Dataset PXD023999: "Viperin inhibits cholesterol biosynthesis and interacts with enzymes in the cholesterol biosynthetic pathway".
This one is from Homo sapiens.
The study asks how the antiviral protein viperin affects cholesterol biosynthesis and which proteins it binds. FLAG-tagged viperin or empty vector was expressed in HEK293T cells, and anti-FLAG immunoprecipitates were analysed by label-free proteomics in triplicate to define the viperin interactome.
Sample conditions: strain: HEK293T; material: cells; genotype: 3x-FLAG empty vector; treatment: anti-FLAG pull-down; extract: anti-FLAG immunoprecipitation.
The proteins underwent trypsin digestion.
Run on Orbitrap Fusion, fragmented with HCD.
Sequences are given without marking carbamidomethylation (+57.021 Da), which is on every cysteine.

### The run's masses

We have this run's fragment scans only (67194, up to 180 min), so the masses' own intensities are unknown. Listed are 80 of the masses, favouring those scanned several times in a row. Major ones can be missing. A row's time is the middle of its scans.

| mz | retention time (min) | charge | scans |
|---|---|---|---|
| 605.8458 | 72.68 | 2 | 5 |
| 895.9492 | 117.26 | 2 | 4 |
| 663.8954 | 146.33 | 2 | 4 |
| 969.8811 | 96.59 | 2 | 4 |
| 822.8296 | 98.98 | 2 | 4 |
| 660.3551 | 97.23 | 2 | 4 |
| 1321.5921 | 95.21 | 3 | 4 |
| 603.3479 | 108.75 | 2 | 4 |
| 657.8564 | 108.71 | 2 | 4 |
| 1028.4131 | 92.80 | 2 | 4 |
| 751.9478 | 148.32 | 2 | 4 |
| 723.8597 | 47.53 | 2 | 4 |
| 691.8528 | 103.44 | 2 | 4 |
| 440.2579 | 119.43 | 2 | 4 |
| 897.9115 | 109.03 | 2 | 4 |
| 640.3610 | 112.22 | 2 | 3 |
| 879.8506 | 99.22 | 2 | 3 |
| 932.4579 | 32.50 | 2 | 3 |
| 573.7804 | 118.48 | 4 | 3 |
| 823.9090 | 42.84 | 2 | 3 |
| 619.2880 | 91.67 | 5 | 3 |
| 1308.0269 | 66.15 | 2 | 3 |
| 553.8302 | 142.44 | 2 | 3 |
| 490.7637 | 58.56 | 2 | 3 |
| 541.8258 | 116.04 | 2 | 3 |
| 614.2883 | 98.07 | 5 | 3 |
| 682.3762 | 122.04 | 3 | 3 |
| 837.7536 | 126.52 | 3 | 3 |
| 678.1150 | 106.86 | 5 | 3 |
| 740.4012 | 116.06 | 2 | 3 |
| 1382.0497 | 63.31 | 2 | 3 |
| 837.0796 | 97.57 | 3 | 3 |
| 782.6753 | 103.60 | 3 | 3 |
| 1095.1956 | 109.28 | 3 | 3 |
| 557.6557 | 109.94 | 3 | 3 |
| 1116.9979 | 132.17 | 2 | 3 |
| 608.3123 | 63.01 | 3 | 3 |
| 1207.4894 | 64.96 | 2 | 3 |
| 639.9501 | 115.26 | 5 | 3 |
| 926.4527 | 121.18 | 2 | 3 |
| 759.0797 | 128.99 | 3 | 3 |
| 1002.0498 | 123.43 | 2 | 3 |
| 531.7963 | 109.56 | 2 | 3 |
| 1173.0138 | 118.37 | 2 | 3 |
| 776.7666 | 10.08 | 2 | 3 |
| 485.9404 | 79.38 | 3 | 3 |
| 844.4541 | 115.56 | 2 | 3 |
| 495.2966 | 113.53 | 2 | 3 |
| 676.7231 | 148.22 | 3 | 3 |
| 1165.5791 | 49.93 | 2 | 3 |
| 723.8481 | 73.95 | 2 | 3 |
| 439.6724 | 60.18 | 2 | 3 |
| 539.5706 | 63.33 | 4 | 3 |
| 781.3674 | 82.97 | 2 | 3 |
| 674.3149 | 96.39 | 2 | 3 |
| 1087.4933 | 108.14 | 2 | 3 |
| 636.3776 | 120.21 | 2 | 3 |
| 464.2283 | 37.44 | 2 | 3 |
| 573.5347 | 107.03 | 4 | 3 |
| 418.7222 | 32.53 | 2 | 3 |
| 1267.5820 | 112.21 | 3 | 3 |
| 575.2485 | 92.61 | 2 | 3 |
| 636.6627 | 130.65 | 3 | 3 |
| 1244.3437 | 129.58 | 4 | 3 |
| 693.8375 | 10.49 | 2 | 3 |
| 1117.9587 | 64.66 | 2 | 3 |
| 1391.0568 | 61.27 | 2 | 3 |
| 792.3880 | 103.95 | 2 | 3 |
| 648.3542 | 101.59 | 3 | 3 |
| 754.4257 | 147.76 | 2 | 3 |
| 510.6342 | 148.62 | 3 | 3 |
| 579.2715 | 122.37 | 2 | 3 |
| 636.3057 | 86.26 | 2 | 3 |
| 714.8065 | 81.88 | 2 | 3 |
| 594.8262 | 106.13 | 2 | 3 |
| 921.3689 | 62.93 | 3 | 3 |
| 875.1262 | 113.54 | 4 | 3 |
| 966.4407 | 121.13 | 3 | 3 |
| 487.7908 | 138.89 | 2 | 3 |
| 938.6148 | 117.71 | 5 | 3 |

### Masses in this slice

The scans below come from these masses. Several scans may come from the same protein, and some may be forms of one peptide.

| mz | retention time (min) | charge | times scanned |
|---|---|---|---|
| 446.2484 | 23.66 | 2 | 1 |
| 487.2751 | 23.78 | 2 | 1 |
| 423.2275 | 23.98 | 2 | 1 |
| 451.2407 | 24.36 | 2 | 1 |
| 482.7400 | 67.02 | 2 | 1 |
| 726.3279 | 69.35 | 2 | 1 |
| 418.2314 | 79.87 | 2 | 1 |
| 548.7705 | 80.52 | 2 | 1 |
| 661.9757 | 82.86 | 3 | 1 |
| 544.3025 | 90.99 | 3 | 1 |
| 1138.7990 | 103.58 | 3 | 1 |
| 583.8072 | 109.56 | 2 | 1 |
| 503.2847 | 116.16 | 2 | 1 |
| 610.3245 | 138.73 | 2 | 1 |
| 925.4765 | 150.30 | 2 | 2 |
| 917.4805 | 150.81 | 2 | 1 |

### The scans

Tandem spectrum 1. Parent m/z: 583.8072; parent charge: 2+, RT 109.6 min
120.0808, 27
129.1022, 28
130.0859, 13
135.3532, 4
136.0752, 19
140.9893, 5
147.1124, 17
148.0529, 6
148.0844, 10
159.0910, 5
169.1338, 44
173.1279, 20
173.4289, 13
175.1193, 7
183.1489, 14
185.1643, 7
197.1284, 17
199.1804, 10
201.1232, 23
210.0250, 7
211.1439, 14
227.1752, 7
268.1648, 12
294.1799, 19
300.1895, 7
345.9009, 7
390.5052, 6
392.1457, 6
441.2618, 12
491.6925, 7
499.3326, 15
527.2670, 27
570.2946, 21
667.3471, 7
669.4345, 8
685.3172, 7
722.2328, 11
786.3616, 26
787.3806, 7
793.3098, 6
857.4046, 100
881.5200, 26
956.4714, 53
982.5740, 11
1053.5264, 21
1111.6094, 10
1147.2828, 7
Assignments:
147.1124  y1 +K
294.1799  y2 +F
570.2946  y4 +FE
685.3172  y5 +D
786.3616  y6 +T
857.4046  y7 +A
956.4714  y8 +V
1053.5264  y9 +P
527.2670  y9++
211.1439  b2 +LP
129.1022  y1-H2O
130.0859  y1-NH3
183.1489  a2
169.1338  int(PV-CO)
197.1284  int(PV)
268.1648  int(PVA)
392.1457  int(DFE)
120.0808  Imm-F
Peptide call: LPVATDFEFK
Confidence: high
Source protein: Constitutive coactivator of peroxisome proliferator-activated receptor gamma (FAM120B, Q96EK7)

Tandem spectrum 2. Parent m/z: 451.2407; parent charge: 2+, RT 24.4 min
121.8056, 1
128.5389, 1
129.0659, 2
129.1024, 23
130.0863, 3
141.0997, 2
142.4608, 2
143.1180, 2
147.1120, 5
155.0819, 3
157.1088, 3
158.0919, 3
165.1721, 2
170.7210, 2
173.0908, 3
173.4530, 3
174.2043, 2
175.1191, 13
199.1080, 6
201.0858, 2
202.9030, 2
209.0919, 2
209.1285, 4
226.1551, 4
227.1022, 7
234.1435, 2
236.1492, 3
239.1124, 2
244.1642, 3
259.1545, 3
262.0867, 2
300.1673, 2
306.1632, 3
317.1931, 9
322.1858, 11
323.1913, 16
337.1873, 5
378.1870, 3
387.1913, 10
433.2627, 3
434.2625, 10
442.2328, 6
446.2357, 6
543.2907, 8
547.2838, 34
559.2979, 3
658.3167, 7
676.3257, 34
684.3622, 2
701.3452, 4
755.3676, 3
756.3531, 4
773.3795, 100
Assignments:
175.1191  y1 +R
317.1931  y3 +AA
446.2357  y4 +E
547.2838  y5 +T
676.3257  y6 +E
773.3795  y7 +P
387.1913  y7++
226.1551  b2 +KP
157.1088  y1-H2O
158.0919  y1-NH3
300.1673  y3-NH3
658.3167  y6-H2O
755.3676  y7-H2O
756.3531  y7-NH3
378.1870  y7-H2O++
209.1285  b2-NH3
337.1873  b3-H2O
442.2328  precursor-H2O++
173.0908  int(EA-CO)
199.1080  int(PE-CO)
201.0858  int(EA)
209.0919  int(PE-H2O)
227.1022  int(PE)
Peptide call: KPETEAAR
Confidence: high
Source protein: WD repeat-containing protein 5 (WDR5, P61964)

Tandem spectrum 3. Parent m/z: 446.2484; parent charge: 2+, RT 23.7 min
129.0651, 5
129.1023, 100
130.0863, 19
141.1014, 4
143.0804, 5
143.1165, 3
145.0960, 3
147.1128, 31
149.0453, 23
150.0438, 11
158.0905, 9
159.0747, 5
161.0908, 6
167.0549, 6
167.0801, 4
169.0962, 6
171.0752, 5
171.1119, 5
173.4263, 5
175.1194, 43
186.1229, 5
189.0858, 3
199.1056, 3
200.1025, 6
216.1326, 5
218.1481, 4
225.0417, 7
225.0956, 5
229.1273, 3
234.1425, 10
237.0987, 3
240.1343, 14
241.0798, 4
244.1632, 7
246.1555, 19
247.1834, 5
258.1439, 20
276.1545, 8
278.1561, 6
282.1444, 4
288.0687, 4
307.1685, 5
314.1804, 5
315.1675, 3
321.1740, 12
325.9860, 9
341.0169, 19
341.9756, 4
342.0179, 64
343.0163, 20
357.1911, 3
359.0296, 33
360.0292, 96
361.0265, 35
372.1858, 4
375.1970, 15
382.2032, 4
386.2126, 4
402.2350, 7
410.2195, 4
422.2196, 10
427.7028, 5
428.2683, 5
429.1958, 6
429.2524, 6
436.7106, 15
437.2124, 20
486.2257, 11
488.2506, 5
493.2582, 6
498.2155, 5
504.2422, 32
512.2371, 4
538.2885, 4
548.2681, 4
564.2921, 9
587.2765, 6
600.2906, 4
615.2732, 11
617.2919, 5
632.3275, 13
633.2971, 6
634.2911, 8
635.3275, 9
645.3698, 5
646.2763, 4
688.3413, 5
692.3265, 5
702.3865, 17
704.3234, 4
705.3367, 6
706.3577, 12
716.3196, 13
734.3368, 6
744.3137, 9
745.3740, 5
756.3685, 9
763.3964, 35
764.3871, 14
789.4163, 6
Assignments:
147.1128  y1 +K
234.1425  y2 +S
321.1740  y3 +S
422.2196  y4 +T
493.2582  y5 +A
564.2921  y6 +A
635.3275  y7 +A
706.3577  y8 +A
763.3964  y9 +G
382.2032  y9++
186.1229  b2 +KG
745.3740  b9
129.1023  y1-H2O
130.0863  y1-NH3
216.1326  y2-H2O
169.0962  b2-NH3
240.1343  b3-NH3
Peptide call: KGAAAATSSK
Confidence: high
Source protein: Leydig cell tumor 10 kDa protein homolog (C19orf53, Q9UNZ5)

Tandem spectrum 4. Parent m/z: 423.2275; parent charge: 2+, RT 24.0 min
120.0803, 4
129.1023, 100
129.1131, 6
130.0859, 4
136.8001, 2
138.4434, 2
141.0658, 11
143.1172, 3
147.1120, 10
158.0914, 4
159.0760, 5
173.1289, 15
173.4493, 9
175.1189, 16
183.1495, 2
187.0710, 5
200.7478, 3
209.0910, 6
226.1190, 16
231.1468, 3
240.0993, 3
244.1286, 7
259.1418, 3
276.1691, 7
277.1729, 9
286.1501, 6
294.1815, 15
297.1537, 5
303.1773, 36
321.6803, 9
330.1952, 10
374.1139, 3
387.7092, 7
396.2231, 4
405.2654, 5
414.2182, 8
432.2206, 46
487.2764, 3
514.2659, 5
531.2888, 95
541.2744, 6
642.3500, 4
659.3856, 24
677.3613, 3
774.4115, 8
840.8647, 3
Assignments:
175.1189  y1 +R
303.1773  y2 +Q
432.2206  y3 +E
531.2888  y4 +V
659.3856  y5 +K
330.1952  y5++
774.4115  y6 +D
387.7092  y6++
187.0710  b2 +AD
158.0914  y1-NH3
286.1501  y2-NH3
514.2659  y4-NH3
321.6803  y5-NH3++
297.1537  b3-H2O
396.2231  b4-H2O
159.0760  a2
414.2182  precursor-H2O++
244.1286  int(DK)
129.1131  Imm-R
Peptide call: ADKVEQR
Confidence: high
Source protein: T-complex protein 1 subunit eta (CCT7, Q99832)

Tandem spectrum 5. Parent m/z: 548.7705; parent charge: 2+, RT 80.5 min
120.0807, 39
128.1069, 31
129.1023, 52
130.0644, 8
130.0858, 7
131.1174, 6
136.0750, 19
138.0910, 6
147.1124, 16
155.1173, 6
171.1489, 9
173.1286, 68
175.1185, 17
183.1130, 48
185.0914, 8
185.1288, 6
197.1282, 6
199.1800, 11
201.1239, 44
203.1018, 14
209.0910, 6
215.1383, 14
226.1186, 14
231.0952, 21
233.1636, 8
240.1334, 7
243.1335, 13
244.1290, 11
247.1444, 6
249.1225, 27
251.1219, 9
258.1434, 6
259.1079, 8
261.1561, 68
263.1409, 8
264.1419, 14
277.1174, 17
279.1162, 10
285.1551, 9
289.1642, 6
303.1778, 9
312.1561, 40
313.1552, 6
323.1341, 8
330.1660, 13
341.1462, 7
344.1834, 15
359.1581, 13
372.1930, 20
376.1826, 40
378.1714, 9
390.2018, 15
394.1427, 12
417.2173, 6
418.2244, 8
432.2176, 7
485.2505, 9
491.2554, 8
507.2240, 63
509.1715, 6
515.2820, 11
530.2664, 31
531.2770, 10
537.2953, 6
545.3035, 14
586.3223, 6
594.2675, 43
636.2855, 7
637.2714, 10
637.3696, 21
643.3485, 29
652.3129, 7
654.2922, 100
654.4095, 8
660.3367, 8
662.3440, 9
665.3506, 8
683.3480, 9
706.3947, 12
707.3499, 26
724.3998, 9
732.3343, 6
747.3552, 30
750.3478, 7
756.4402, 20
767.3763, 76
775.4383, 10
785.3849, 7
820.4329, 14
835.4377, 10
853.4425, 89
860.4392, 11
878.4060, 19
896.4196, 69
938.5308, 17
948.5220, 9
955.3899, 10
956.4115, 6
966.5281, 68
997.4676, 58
Assignments:
147.1124  y1 +K
261.1561  y2 +N
376.1826  y3 +D
507.2240  y4 +M
654.2922  y5 +F
767.3763  y6 +L
896.4196  y7 +E
997.4676  y8 +T
201.1239  b2 +VT
330.1660  b3 +E
129.1023  y1-H2O
130.0858  y1-NH3
244.1290  y2-NH3
359.1581  y3-NH3
636.2855  y5-H2O
637.2714  y5-NH3
750.3478  y6-NH3
878.4060  y7-H2O
183.1130  b2-H2O
312.1561  b3-H2O
173.1286  a2
215.1383  int(EL-CO)
243.1335  int(EL)
251.1219  int(FM-CO)
279.1162  int(FM)
344.1834  int(TEL)
372.1930  int(ELF-H2O)
390.2018  int(ELF)
394.1427  int(FMD)
120.0807  Imm-F
Peptide call: VTELFMDNK
Confidence: high
Source protein: Kinesin-like protein KIF11 (KIF11, P52732)

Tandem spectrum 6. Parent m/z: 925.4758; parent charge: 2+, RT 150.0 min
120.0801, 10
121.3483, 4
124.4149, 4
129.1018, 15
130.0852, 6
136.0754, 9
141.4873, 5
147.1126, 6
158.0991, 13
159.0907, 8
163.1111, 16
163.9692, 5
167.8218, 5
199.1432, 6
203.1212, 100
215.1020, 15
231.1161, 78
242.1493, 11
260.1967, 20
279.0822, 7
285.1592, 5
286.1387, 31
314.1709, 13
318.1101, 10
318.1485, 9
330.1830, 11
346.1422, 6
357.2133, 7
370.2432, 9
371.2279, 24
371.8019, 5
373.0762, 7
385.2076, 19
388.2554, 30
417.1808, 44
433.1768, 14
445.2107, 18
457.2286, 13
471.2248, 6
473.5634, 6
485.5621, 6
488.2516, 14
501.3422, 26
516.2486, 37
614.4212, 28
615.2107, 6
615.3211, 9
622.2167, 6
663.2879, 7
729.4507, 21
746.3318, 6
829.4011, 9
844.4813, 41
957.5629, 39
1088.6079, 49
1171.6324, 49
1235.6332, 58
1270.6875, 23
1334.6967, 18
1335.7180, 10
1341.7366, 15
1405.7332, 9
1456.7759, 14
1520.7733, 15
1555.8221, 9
Assignments:
147.1126  y1 +K
260.1967  y2 +L
388.2554  y3 +Q
501.3422  y4 +L
614.4212  y5 +L
729.4507  y6 +D
844.4813  y7 +D
957.5629  y8 +L
1088.6079  y9 +M
1235.6332  y10 +M[+15.9949]
1334.6967  y11 +V
1405.7332  y12 +A
1520.7733  y13 +D
231.1161  b2 +MV
330.1830  b3 +V
445.2107  b4 +D
516.2486  b5 +A
615.3211  b6 +V
129.1018  y1-H2O
130.0852  y1-NH3
370.2432  y3-H2O
371.2279  y3-NH3
1171.6324  y10-CH4SO
1341.7366  y12-CH4SO
1456.7759  y13-CH4SO
203.1212  a2
488.2516  a5
199.1432  int(VV)
215.1020  int(VD)
242.1493  int(LQ)
279.0822  int(M[+15.9949]M)
286.1387  int(VDA)
314.1709  int(VVD)
318.1485  int(AVM[+15.9949])
385.2076  int(VVDA)
433.1768  int(DAVM[+15.9949])
457.2286  int(LDDL)
Peptide call: MVVDAVM[+15.9949]MLDDLLQLK
Confidence: fairly high
Source protein: T-complex protein 1 subunit eta (CCT7, Q99832)

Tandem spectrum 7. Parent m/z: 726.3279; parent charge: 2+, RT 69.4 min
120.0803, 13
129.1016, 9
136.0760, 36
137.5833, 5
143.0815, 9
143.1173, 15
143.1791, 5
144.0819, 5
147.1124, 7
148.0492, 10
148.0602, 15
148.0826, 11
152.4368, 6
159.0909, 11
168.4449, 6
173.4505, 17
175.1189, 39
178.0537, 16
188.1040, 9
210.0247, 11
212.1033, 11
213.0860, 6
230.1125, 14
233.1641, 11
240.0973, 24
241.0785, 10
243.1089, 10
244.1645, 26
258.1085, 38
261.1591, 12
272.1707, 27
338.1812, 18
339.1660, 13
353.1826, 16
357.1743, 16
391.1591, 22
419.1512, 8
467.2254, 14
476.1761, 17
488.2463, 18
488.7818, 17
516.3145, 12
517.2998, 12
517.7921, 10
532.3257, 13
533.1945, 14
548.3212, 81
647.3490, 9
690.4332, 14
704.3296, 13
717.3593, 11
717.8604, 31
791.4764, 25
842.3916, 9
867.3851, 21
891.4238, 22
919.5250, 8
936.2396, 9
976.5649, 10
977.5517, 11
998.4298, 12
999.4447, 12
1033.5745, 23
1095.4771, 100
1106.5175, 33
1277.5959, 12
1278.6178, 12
Assignments:
175.1189  y1 +R
272.1707  y2 +P
488.2463  y4 +SE
867.3851  y7 +YTD
998.4298  y8 +M
1095.4771  y9 +P
258.1085  b2 +QE
357.1743  b3 +V
240.0973  b2-H2O
241.0785  b2-NH3
339.1660  b3-H2O
230.1125  a2
136.0760  Imm-Y
Peptide call: QEVPMYTDSEPR
Confidence: high
Source protein: Constitutive coactivator of peroxisome proliferator-activated receptor gamma (FAM120B, Q96EK7)

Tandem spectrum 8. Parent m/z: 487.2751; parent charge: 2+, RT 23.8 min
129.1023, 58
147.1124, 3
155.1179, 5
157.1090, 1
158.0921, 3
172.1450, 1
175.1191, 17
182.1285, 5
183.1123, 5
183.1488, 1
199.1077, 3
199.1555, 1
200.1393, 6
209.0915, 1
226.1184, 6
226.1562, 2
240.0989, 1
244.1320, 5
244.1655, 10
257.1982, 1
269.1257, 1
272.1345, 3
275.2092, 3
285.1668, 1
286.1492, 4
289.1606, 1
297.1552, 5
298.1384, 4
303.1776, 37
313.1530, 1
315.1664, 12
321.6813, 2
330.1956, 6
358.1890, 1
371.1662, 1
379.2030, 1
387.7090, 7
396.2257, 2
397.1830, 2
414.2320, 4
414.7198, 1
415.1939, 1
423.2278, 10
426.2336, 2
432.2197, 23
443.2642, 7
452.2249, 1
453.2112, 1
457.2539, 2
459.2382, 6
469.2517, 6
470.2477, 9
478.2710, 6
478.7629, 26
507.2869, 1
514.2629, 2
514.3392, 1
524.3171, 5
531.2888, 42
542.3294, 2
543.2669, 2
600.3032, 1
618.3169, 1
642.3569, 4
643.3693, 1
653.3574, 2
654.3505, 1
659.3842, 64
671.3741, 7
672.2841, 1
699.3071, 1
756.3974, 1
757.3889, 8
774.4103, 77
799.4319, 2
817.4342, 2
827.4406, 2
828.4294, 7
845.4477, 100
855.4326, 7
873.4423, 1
Compared with scan 4, this peptide measures about 128.10 Da heavier. Shared peaks include scan 4's y1, y2, y3, y4, y5, y5++, y6 and y6++. Moved by the same mass: scan 4's b2 to 315.1664 (b3 here).
Assignments:
175.1191  y1 +R
303.1776  y2 +Q
432.2197  y3 +E
531.2888  y4 +V
659.3842  y5 +K
330.1956  y5++
774.4103  y6 +D
387.7090  y6++
845.4477  y7 +A
423.2278  y7++
200.1393  b2 +KA
315.1664  b3 +D
443.2642  b4 +K
542.3294  b5 +V
671.3741  b6 +E
799.4319  b7 +Q
157.1090  y1-H2O
158.0921  y1-NH3
285.1668  y2-H2O
286.1492  y2-NH3
415.1939  y3-NH3
514.2629  y4-NH3
642.3569  y5-NH3
321.6813  y5-NH3++
756.3974  y6-H2O
757.3889  y6-NH3
827.4406  y7-H2O
828.4294  y7-NH3
182.1285  b2-H2O
183.1123  b2-NH3
297.1552  b3-H2O
298.1384  b3-NH3
426.2336  b4-NH3
524.3171  b5-H2O
653.3574  b6-H2O
654.3505  b6-NH3
172.1450  a2
478.2710  precursor-H2O++
478.7629  precursor-NH3++
414.2320  int(ADKV)
Peptide call: KADKVEQR
Confidence: high
Source protein: T-complex protein 1 subunit eta (CCT7, Q99832)

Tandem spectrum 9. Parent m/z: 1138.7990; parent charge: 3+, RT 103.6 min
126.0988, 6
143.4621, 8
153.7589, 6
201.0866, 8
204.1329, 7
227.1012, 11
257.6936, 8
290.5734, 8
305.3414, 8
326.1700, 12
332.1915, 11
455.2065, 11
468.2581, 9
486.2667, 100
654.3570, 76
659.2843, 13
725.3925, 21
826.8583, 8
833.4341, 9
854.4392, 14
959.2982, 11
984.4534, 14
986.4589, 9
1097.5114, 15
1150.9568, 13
Assignments:
204.1329  y2 +GK
332.1915  y4 +GA
486.2667  y6 +PG
654.3570  y8 +PA
725.3925  y9 +A
854.4392  y10 +E
1097.5114  y13 +GGE
201.0866  b2 +EA
659.2843  b6
984.4534  b9 +PEV
227.1012  int(PE)
326.1700  int(PEV)
Peptide call: EAELESPEVMPEEEDEDDEDGGEEAPAPGGAGK
Confidence: fairly high
Source protein: SURP and G-patch domain-containing protein 2 (SUGP2, Q8IX01)

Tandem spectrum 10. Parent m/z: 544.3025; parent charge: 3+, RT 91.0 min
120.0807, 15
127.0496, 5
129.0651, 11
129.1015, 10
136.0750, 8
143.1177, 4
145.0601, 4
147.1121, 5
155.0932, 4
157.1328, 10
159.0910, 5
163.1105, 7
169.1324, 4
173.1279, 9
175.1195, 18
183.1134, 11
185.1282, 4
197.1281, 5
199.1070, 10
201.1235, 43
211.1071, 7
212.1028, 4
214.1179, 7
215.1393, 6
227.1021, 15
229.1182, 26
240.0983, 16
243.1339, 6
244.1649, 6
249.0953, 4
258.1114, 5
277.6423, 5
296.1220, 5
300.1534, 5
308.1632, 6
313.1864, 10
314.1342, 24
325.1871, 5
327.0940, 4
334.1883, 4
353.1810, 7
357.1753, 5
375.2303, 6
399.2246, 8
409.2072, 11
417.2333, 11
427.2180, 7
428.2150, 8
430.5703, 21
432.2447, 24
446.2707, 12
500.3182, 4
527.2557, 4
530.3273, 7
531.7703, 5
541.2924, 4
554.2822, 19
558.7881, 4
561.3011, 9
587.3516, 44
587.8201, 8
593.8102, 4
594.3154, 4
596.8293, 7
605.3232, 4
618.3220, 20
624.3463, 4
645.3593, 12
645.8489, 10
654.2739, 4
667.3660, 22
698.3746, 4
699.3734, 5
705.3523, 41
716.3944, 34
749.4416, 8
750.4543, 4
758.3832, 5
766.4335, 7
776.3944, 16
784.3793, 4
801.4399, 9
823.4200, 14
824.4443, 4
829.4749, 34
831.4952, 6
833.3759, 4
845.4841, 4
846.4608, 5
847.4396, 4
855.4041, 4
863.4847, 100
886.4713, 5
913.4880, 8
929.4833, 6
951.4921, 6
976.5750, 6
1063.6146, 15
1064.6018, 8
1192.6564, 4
Assignments:
175.1195  y1 +R
554.2822  y4 +HNQ
277.6423  y4++
667.3660  y5 +L
334.1883  y5++
766.4335  y6 +V
863.4847  y7 +P
432.2447  y7++
976.5750  y8 +L
1063.6146  y9 +S
1192.6564  y10 +E
596.8293  y10++
645.3593  y11++ +P
430.5703  y11+++
229.1182  b2 +EV
846.4608  y7-NH3
587.8201  y10-H2O++
211.1071  b2-H2O
847.4396  b8-H2O
201.1235  a2
314.1342  int(PES)
427.2180  int(LPES)
Peptide call: EVLPESLPVLHNQR
Confidence: high
Source protein: HAUS augmin-like complex subunit 6 (HAUS6, Q7Z4H7)
Likely co-fragmented peptide: ALQDLENAASGDATVR, 3+, precursor 544.27. Ions: b2 185.1282, b3 313.1864, b4 428.2150, y4 446.2707, y5 561.3011, y6 618.3220, y7 705.3523, y8 776.3944

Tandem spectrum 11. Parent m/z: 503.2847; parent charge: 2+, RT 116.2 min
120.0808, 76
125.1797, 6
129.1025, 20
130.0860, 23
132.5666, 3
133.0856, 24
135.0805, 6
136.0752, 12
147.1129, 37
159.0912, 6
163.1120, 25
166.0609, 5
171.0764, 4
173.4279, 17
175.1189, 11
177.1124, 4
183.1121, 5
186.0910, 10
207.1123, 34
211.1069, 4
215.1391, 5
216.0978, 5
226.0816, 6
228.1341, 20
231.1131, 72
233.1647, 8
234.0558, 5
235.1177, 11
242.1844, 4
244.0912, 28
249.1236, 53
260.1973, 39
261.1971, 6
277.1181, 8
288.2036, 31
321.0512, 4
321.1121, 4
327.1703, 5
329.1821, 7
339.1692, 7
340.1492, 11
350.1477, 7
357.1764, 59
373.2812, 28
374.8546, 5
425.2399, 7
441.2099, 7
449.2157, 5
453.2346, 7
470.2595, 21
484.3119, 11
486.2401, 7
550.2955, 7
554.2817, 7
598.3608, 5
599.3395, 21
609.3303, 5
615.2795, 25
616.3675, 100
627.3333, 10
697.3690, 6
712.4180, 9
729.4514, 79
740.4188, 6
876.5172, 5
Assignments:
147.1129  y1 +K
260.1973  y2 +L
373.2812  y3 +L
616.3675  y5 +NE
729.4514  y6 +L
876.5172  y7 +F
277.1181  b2 +EF
129.1025  y1-H2O
130.0860  y1-NH3
242.1844  y2-H2O
484.3119  y4-H2O
598.3608  y5-H2O
599.3395  y5-NH3
712.4180  y6-NH3
486.2401  b4-H2O
615.2795  b5-H2O
249.1236  a2
216.0978  int(NE-CO)
226.0816  int(NE-H2O)
228.1341  int(LN)
244.0912  int(NE)
339.1692  int(LNE-H2O)
357.1764  int(LNE)
470.2595  int(LNEL)
120.0808  Imm-F
Peptide call: EFLNELLK
Confidence: high
Source protein: Ubiquitin-protein ligase E3C (UBE3C, Q15386)

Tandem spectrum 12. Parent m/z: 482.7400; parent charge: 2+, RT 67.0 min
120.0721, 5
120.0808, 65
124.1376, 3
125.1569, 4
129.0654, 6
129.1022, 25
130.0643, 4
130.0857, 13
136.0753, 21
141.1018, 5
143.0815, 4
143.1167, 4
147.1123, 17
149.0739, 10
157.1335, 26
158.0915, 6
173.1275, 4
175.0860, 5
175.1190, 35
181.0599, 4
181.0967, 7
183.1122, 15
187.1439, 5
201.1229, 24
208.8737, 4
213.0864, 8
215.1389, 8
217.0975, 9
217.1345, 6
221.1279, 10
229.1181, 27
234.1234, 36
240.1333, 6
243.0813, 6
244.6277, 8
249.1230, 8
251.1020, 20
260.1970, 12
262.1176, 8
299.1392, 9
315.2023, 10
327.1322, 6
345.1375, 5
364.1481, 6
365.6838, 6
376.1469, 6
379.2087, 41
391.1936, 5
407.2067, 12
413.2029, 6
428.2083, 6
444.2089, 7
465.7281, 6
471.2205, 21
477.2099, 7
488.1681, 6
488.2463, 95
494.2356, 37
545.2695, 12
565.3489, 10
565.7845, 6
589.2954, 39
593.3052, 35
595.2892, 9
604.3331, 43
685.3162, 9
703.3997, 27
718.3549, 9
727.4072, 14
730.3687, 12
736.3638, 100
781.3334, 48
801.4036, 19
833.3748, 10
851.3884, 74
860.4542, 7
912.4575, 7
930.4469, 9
Assignments:
175.1190  y1 +R
391.1936  y3 +SE
488.2463  y4 +P
244.6277  y4++
589.2954  y5 +T
736.3638  y6 +F
851.3884  y7 +D
229.1181  b2 +ID
158.0915  y1-NH3
471.2205  y4-NH3
718.3549  y6-H2O
833.3748  y7-H2O
201.1229  a2
221.1279  int(FT-CO)
249.1230  int(FT)
364.1481  int(DFT)
120.0808  Imm-F
Peptide call: IDFTPSER
Confidence: high
Source protein: Vacuolar protein sorting-associated protein 18 homolog (VPS18, Q9P253)

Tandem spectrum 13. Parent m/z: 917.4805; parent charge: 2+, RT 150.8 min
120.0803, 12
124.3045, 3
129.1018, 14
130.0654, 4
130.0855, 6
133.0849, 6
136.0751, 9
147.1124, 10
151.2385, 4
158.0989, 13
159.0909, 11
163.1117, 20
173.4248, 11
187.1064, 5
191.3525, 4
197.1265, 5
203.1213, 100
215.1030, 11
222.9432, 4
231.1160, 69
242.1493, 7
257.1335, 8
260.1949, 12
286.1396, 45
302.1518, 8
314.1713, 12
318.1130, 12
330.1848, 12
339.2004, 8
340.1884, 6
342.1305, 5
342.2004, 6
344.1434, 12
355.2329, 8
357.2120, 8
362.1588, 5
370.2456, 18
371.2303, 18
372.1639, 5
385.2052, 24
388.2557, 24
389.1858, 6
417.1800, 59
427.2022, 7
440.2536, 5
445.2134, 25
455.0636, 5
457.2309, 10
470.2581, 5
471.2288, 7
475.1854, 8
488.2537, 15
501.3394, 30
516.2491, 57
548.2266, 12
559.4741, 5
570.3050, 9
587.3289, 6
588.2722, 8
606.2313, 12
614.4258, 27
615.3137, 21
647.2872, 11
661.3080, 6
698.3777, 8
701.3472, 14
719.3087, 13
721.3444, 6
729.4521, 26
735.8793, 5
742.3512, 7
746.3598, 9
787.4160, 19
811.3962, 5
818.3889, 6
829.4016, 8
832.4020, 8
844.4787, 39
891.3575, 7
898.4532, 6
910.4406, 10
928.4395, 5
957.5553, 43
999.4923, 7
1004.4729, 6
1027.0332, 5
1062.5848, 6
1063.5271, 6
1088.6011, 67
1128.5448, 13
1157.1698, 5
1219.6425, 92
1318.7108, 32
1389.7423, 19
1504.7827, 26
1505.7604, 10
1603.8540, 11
Compared with scan 6, the neutral mass is about 15.99 Da lighter. Recurring here: that scan's y2, y3, y4, y5, y6, y7, y8 and y9. Shifted by that mass: scan 6's y10 to 1219.6425, y11 to 1318.7108, y12 to 1389.7423, y13 to 1504.7827.
Assignments:
147.1124  y1 +K
260.1949  y2 +L
388.2557  y3 +Q
501.3394  y4 +L
614.4258  y5 +L
729.4521  y6 +D
844.4787  y7 +D
957.5553  y8 +L
1088.6011  y9 +M
1219.6425  y10 +M
1318.7108  y11 +V
1389.7423  y12 +A
1504.7827  y13 +D
1603.8540  y14 +V
231.1160  b2 +MV
330.1848  b3 +V
445.2134  b4 +D
516.2491  b5 +A
615.3137  b6 +V
746.3598  b7 +M
129.1018  y1-H2O
130.0855  y1-NH3
370.2456  y3-H2O
371.2303  y3-NH3
427.2022  b4-H2O
203.1213  a2
488.2537  a5
187.1064  int(VD-CO)
215.1030  int(VD)
242.1493  int(LQ)
286.1396  int(VDA)
302.1518  int(AVM)
314.1713  int(VVD)
342.2004  int(DLL)
344.1434  int(LDD)
355.2329  int(LLQ)
362.1588  int(VMM)
385.2052  int(VVDA)
417.1800  int(DAVM)
457.2309  int(LDDL)
470.2581  int(DLLQ)
475.1854  int(MLDD)
Peptide call: MVVDAVMMLDDLLQLK
Confidence: high
Source protein: T-complex protein 1 subunit eta (CCT7, Q99832)

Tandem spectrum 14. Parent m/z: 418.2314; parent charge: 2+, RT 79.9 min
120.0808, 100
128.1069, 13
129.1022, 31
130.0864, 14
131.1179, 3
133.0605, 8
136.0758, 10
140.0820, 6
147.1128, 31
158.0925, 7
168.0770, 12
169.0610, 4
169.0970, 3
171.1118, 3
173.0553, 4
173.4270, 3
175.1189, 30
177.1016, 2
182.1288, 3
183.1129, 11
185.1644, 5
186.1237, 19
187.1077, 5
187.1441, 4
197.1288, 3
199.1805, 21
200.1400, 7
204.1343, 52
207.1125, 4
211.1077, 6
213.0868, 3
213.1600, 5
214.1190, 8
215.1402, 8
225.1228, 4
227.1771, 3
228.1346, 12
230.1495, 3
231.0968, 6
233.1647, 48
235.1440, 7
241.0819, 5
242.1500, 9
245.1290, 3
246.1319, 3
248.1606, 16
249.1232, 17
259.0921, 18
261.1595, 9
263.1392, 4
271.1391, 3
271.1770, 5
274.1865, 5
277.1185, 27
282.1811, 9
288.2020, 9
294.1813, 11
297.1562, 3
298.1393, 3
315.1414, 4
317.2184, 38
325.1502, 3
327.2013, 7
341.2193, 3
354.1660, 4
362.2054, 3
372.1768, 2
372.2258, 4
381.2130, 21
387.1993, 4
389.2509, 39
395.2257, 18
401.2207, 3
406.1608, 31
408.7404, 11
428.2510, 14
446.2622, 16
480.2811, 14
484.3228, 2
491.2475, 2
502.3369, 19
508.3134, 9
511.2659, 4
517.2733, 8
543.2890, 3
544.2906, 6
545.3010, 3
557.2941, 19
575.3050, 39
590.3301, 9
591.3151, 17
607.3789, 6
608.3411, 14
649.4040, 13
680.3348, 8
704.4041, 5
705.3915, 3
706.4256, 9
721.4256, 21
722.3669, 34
Assignments:
147.1128  y1 +K
204.1343  y2 +G
317.2184  y3 +L
446.2622  y4 +E
575.3050  y5 +E
722.3669  y6 +F
261.1595  b2 +LF
129.1022  y1-H2O
130.0864  y1-NH3
186.1237  y2-H2O
187.1077  y2-NH3
428.2510  y4-H2O
557.2941  y5-H2O
233.1647  a2
362.2054  a3
354.1660  int(EEL-H2O)
372.1768  int(EEL)
406.1608  int(FEE)
120.0808  Imm-F
Peptide call: LFEELGK
Confidence: high
Source protein: Heat shock 70 kDa protein 4 (HSPA4, P34932) (or a close relative)
Likely co-fragmented peptide: ILQVSFK, 2+, precursor 417.76. Ions: b2 227.1771, y2 294.1813, y3 381.2130, y4 480.2811, y5 608.3411, y6 721.4256

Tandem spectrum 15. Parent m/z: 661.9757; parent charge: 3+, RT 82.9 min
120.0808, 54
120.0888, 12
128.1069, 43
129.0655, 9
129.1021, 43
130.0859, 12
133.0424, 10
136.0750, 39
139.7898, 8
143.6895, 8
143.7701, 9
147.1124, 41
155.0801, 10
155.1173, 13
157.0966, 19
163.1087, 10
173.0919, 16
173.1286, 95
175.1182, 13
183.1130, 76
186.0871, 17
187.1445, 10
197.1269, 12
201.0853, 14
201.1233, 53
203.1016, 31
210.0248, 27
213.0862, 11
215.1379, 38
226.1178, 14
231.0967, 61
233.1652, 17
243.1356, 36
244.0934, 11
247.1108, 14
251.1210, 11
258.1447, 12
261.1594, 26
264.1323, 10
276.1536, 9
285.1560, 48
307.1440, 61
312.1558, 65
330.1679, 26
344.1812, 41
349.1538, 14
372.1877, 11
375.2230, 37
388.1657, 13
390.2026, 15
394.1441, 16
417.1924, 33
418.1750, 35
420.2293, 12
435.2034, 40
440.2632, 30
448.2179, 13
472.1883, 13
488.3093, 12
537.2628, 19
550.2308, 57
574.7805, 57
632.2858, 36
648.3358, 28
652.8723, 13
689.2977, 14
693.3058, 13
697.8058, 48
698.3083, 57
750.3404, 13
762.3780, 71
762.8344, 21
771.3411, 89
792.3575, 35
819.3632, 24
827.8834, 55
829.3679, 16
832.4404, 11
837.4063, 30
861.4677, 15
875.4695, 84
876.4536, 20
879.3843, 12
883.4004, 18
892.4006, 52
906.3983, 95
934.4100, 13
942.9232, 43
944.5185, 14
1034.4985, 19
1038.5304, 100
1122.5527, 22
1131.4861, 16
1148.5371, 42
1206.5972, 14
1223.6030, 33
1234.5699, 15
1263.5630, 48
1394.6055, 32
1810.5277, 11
Against scan 5, the neutral mass is about 887.38 Da heavier. The peaks in common include that scan's b2, b3 and y1. Moved by the same mass: scan 5's y2 to 1148.5371 (y9 here), y3 to 1263.5630 (y10 here), y4 to 1394.6055 (y11 here).
Assignments:
147.1124  y1 +K
307.1440  y2 +C
435.2034  y3 +Q
550.2308  y4 +D
792.3575  y6 +EL
906.3983  y7 +N
1034.4985  y8 +K
1148.5371  y9 +N
1263.5630  y10 +D
632.2858  y10++
1394.6055  y11 +M
697.8058  y11++
771.3411  y12++ +F
827.8834  y13++ +L
892.4006  y14++ +E
942.9232  y15++ +T
201.1233  b2 +VT
330.1679  b3 +E
129.1021  y1-H2O
130.0859  y1-NH3
417.1924  y3-H2O
418.1750  y3-NH3
388.1657  y6-NH3++
689.2977  y11-NH3++
762.8344  y12-NH3++
819.3632  y13-NH3++
883.4004  y14-H2O++
934.4100  y15-NH3++
183.1130  b2-H2O
312.1558  b3-H2O
173.1286  a2
203.1016  int(TE-CO)
213.0862  int(TE-H2O)
215.1379  int(EL-CO)
231.0967  int(TE)
233.1652  int(LF-CO)
243.1356  int(EL)
244.0934  int(NE)
261.1594  int(LF)
344.1812  int(TEL)
372.1877  int(KNE)
390.2026  int(ELF)
394.1441  int(FMD)
120.0808  Imm-F
133.0424  Imm-C(cam)
698.3083  y11++ iso1
Peptide call: VTELFMDNKNELDQCK
Confidence: high
Source protein: Kinesin-like protein KIF11 (KIF11, P52732)

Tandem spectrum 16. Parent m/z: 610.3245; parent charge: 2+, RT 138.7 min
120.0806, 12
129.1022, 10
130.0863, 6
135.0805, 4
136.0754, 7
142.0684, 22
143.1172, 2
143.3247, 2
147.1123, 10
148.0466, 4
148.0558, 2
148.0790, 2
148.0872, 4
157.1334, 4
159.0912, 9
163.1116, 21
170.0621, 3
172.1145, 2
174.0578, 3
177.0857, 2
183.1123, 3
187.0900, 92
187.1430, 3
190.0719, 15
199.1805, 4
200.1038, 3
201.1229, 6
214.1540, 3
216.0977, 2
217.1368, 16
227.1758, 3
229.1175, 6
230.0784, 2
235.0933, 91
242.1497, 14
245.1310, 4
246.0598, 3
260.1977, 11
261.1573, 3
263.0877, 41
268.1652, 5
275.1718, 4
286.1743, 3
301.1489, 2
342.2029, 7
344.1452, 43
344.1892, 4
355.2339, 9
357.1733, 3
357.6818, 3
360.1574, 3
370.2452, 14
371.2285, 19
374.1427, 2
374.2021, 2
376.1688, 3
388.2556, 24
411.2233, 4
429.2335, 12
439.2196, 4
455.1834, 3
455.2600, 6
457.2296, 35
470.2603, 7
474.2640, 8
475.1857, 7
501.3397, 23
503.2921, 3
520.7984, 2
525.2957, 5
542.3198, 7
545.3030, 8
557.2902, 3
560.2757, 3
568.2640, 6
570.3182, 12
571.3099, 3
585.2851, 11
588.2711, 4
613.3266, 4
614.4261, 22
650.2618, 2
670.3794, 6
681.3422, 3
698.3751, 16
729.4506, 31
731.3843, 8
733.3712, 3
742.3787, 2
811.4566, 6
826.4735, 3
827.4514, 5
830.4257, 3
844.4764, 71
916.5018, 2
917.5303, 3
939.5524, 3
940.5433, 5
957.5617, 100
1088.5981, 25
Against scan 13, the neutral mass is about 614.31 Da lighter. Recurring here: scan 13's y2, y3, y4, y5, y6, y7, y8 and y9.
Assignments:
147.1123  y1 +K
260.1977  y2 +L
388.2556  y3 +Q
501.3397  y4 +L
614.4261  y5 +L
729.4506  y6 +D
844.4764  y7 +D
957.5617  y8 +L
1088.5981  y9 +M
263.0877  b2 +MM
376.1688  b3 +L
129.1022  y1-H2O
130.0863  y1-NH3
370.2452  y3-H2O
371.2285  y3-NH3
826.4735  y7-H2O
827.4514  y7-NH3
939.5524  y8-H2O
940.5433  y8-NH3
235.0933  a2
199.1805  int(LL-CO)
201.1229  int(LD-CO)
214.1540  int(LQ-CO)
217.1368  int(ML-CO)
227.1758  int(LL)
229.1175  int(LD)
242.1497  int(LQ)
245.1310  int(ML)
342.2029  int(DLL)
344.1452  int(LDD)
355.2339  int(LLQ)
360.1574  int(MLD)
457.2296  int(LDDL)
470.2603  int(DLLQ)
475.1857  int(MLDD)
Peptide call: MMLDDLLQLK
Confidence: high
Source protein: T-complex protein 1 subunit eta (CCT7, Q99832)

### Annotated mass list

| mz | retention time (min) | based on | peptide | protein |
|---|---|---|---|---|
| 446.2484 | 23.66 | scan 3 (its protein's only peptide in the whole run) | KGAAAATSSK | C19orf53 (rests on one peptide) |
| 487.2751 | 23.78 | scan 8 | KADKVEQR | CCT7 |
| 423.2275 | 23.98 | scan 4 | ADKVEQR | CCT7 |
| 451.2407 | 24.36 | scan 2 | KPETEAAR | WDR5 |
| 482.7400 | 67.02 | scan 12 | IDFTPSER | VPS18 |
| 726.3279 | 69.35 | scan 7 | QEVPMYTDSEPR | FAM120B |
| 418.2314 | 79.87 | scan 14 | LFEELGK | HSPA4 (or a close relative) |
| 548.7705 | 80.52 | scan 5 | VTELFMDNK | KIF11 |
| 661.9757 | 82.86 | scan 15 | VTELFMDNKNELDQCK | KIF11 |
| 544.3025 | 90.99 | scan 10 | EVLPESLPVLHNQR | HAUS6 |
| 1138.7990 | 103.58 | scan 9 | EAELESPEVMPEEEDEDDEDGGEEAPAPGGAGK | SUGP2 |
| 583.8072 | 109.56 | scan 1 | LPVATDFEFK | FAM120B |
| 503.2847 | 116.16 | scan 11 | EFLNELLK | UBE3C |
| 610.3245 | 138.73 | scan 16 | MMLDDLLQLK | CCT7 |
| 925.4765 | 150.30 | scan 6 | MVVDAVM[+15.9949]MLDDLLQLK | CCT7 |
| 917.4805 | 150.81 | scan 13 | MVVDAVMMLDDLLQLK | CCT7 |

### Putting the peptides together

- Scans 1 and 7: 2 peptides of Constitutive coactivator of peroxisome proliferator-activated receptor gamma (FAM120B, Q96EK7). These scans cover residues 423-434 and 532-541 of its 910 residues.
- Scans 4, 6, 8, 13 and 16: 4 peptides of T-complex protein 1 subunit eta (CCT7, Q99832). These scans cover residues 145-152 and 178-193 of its 543 residues.
- Scans 5 and 15: 2 peptides of Kinesin-like protein KIF11 (KIF11, P52732). These scans cover residues 436-451 of its 1056 residues.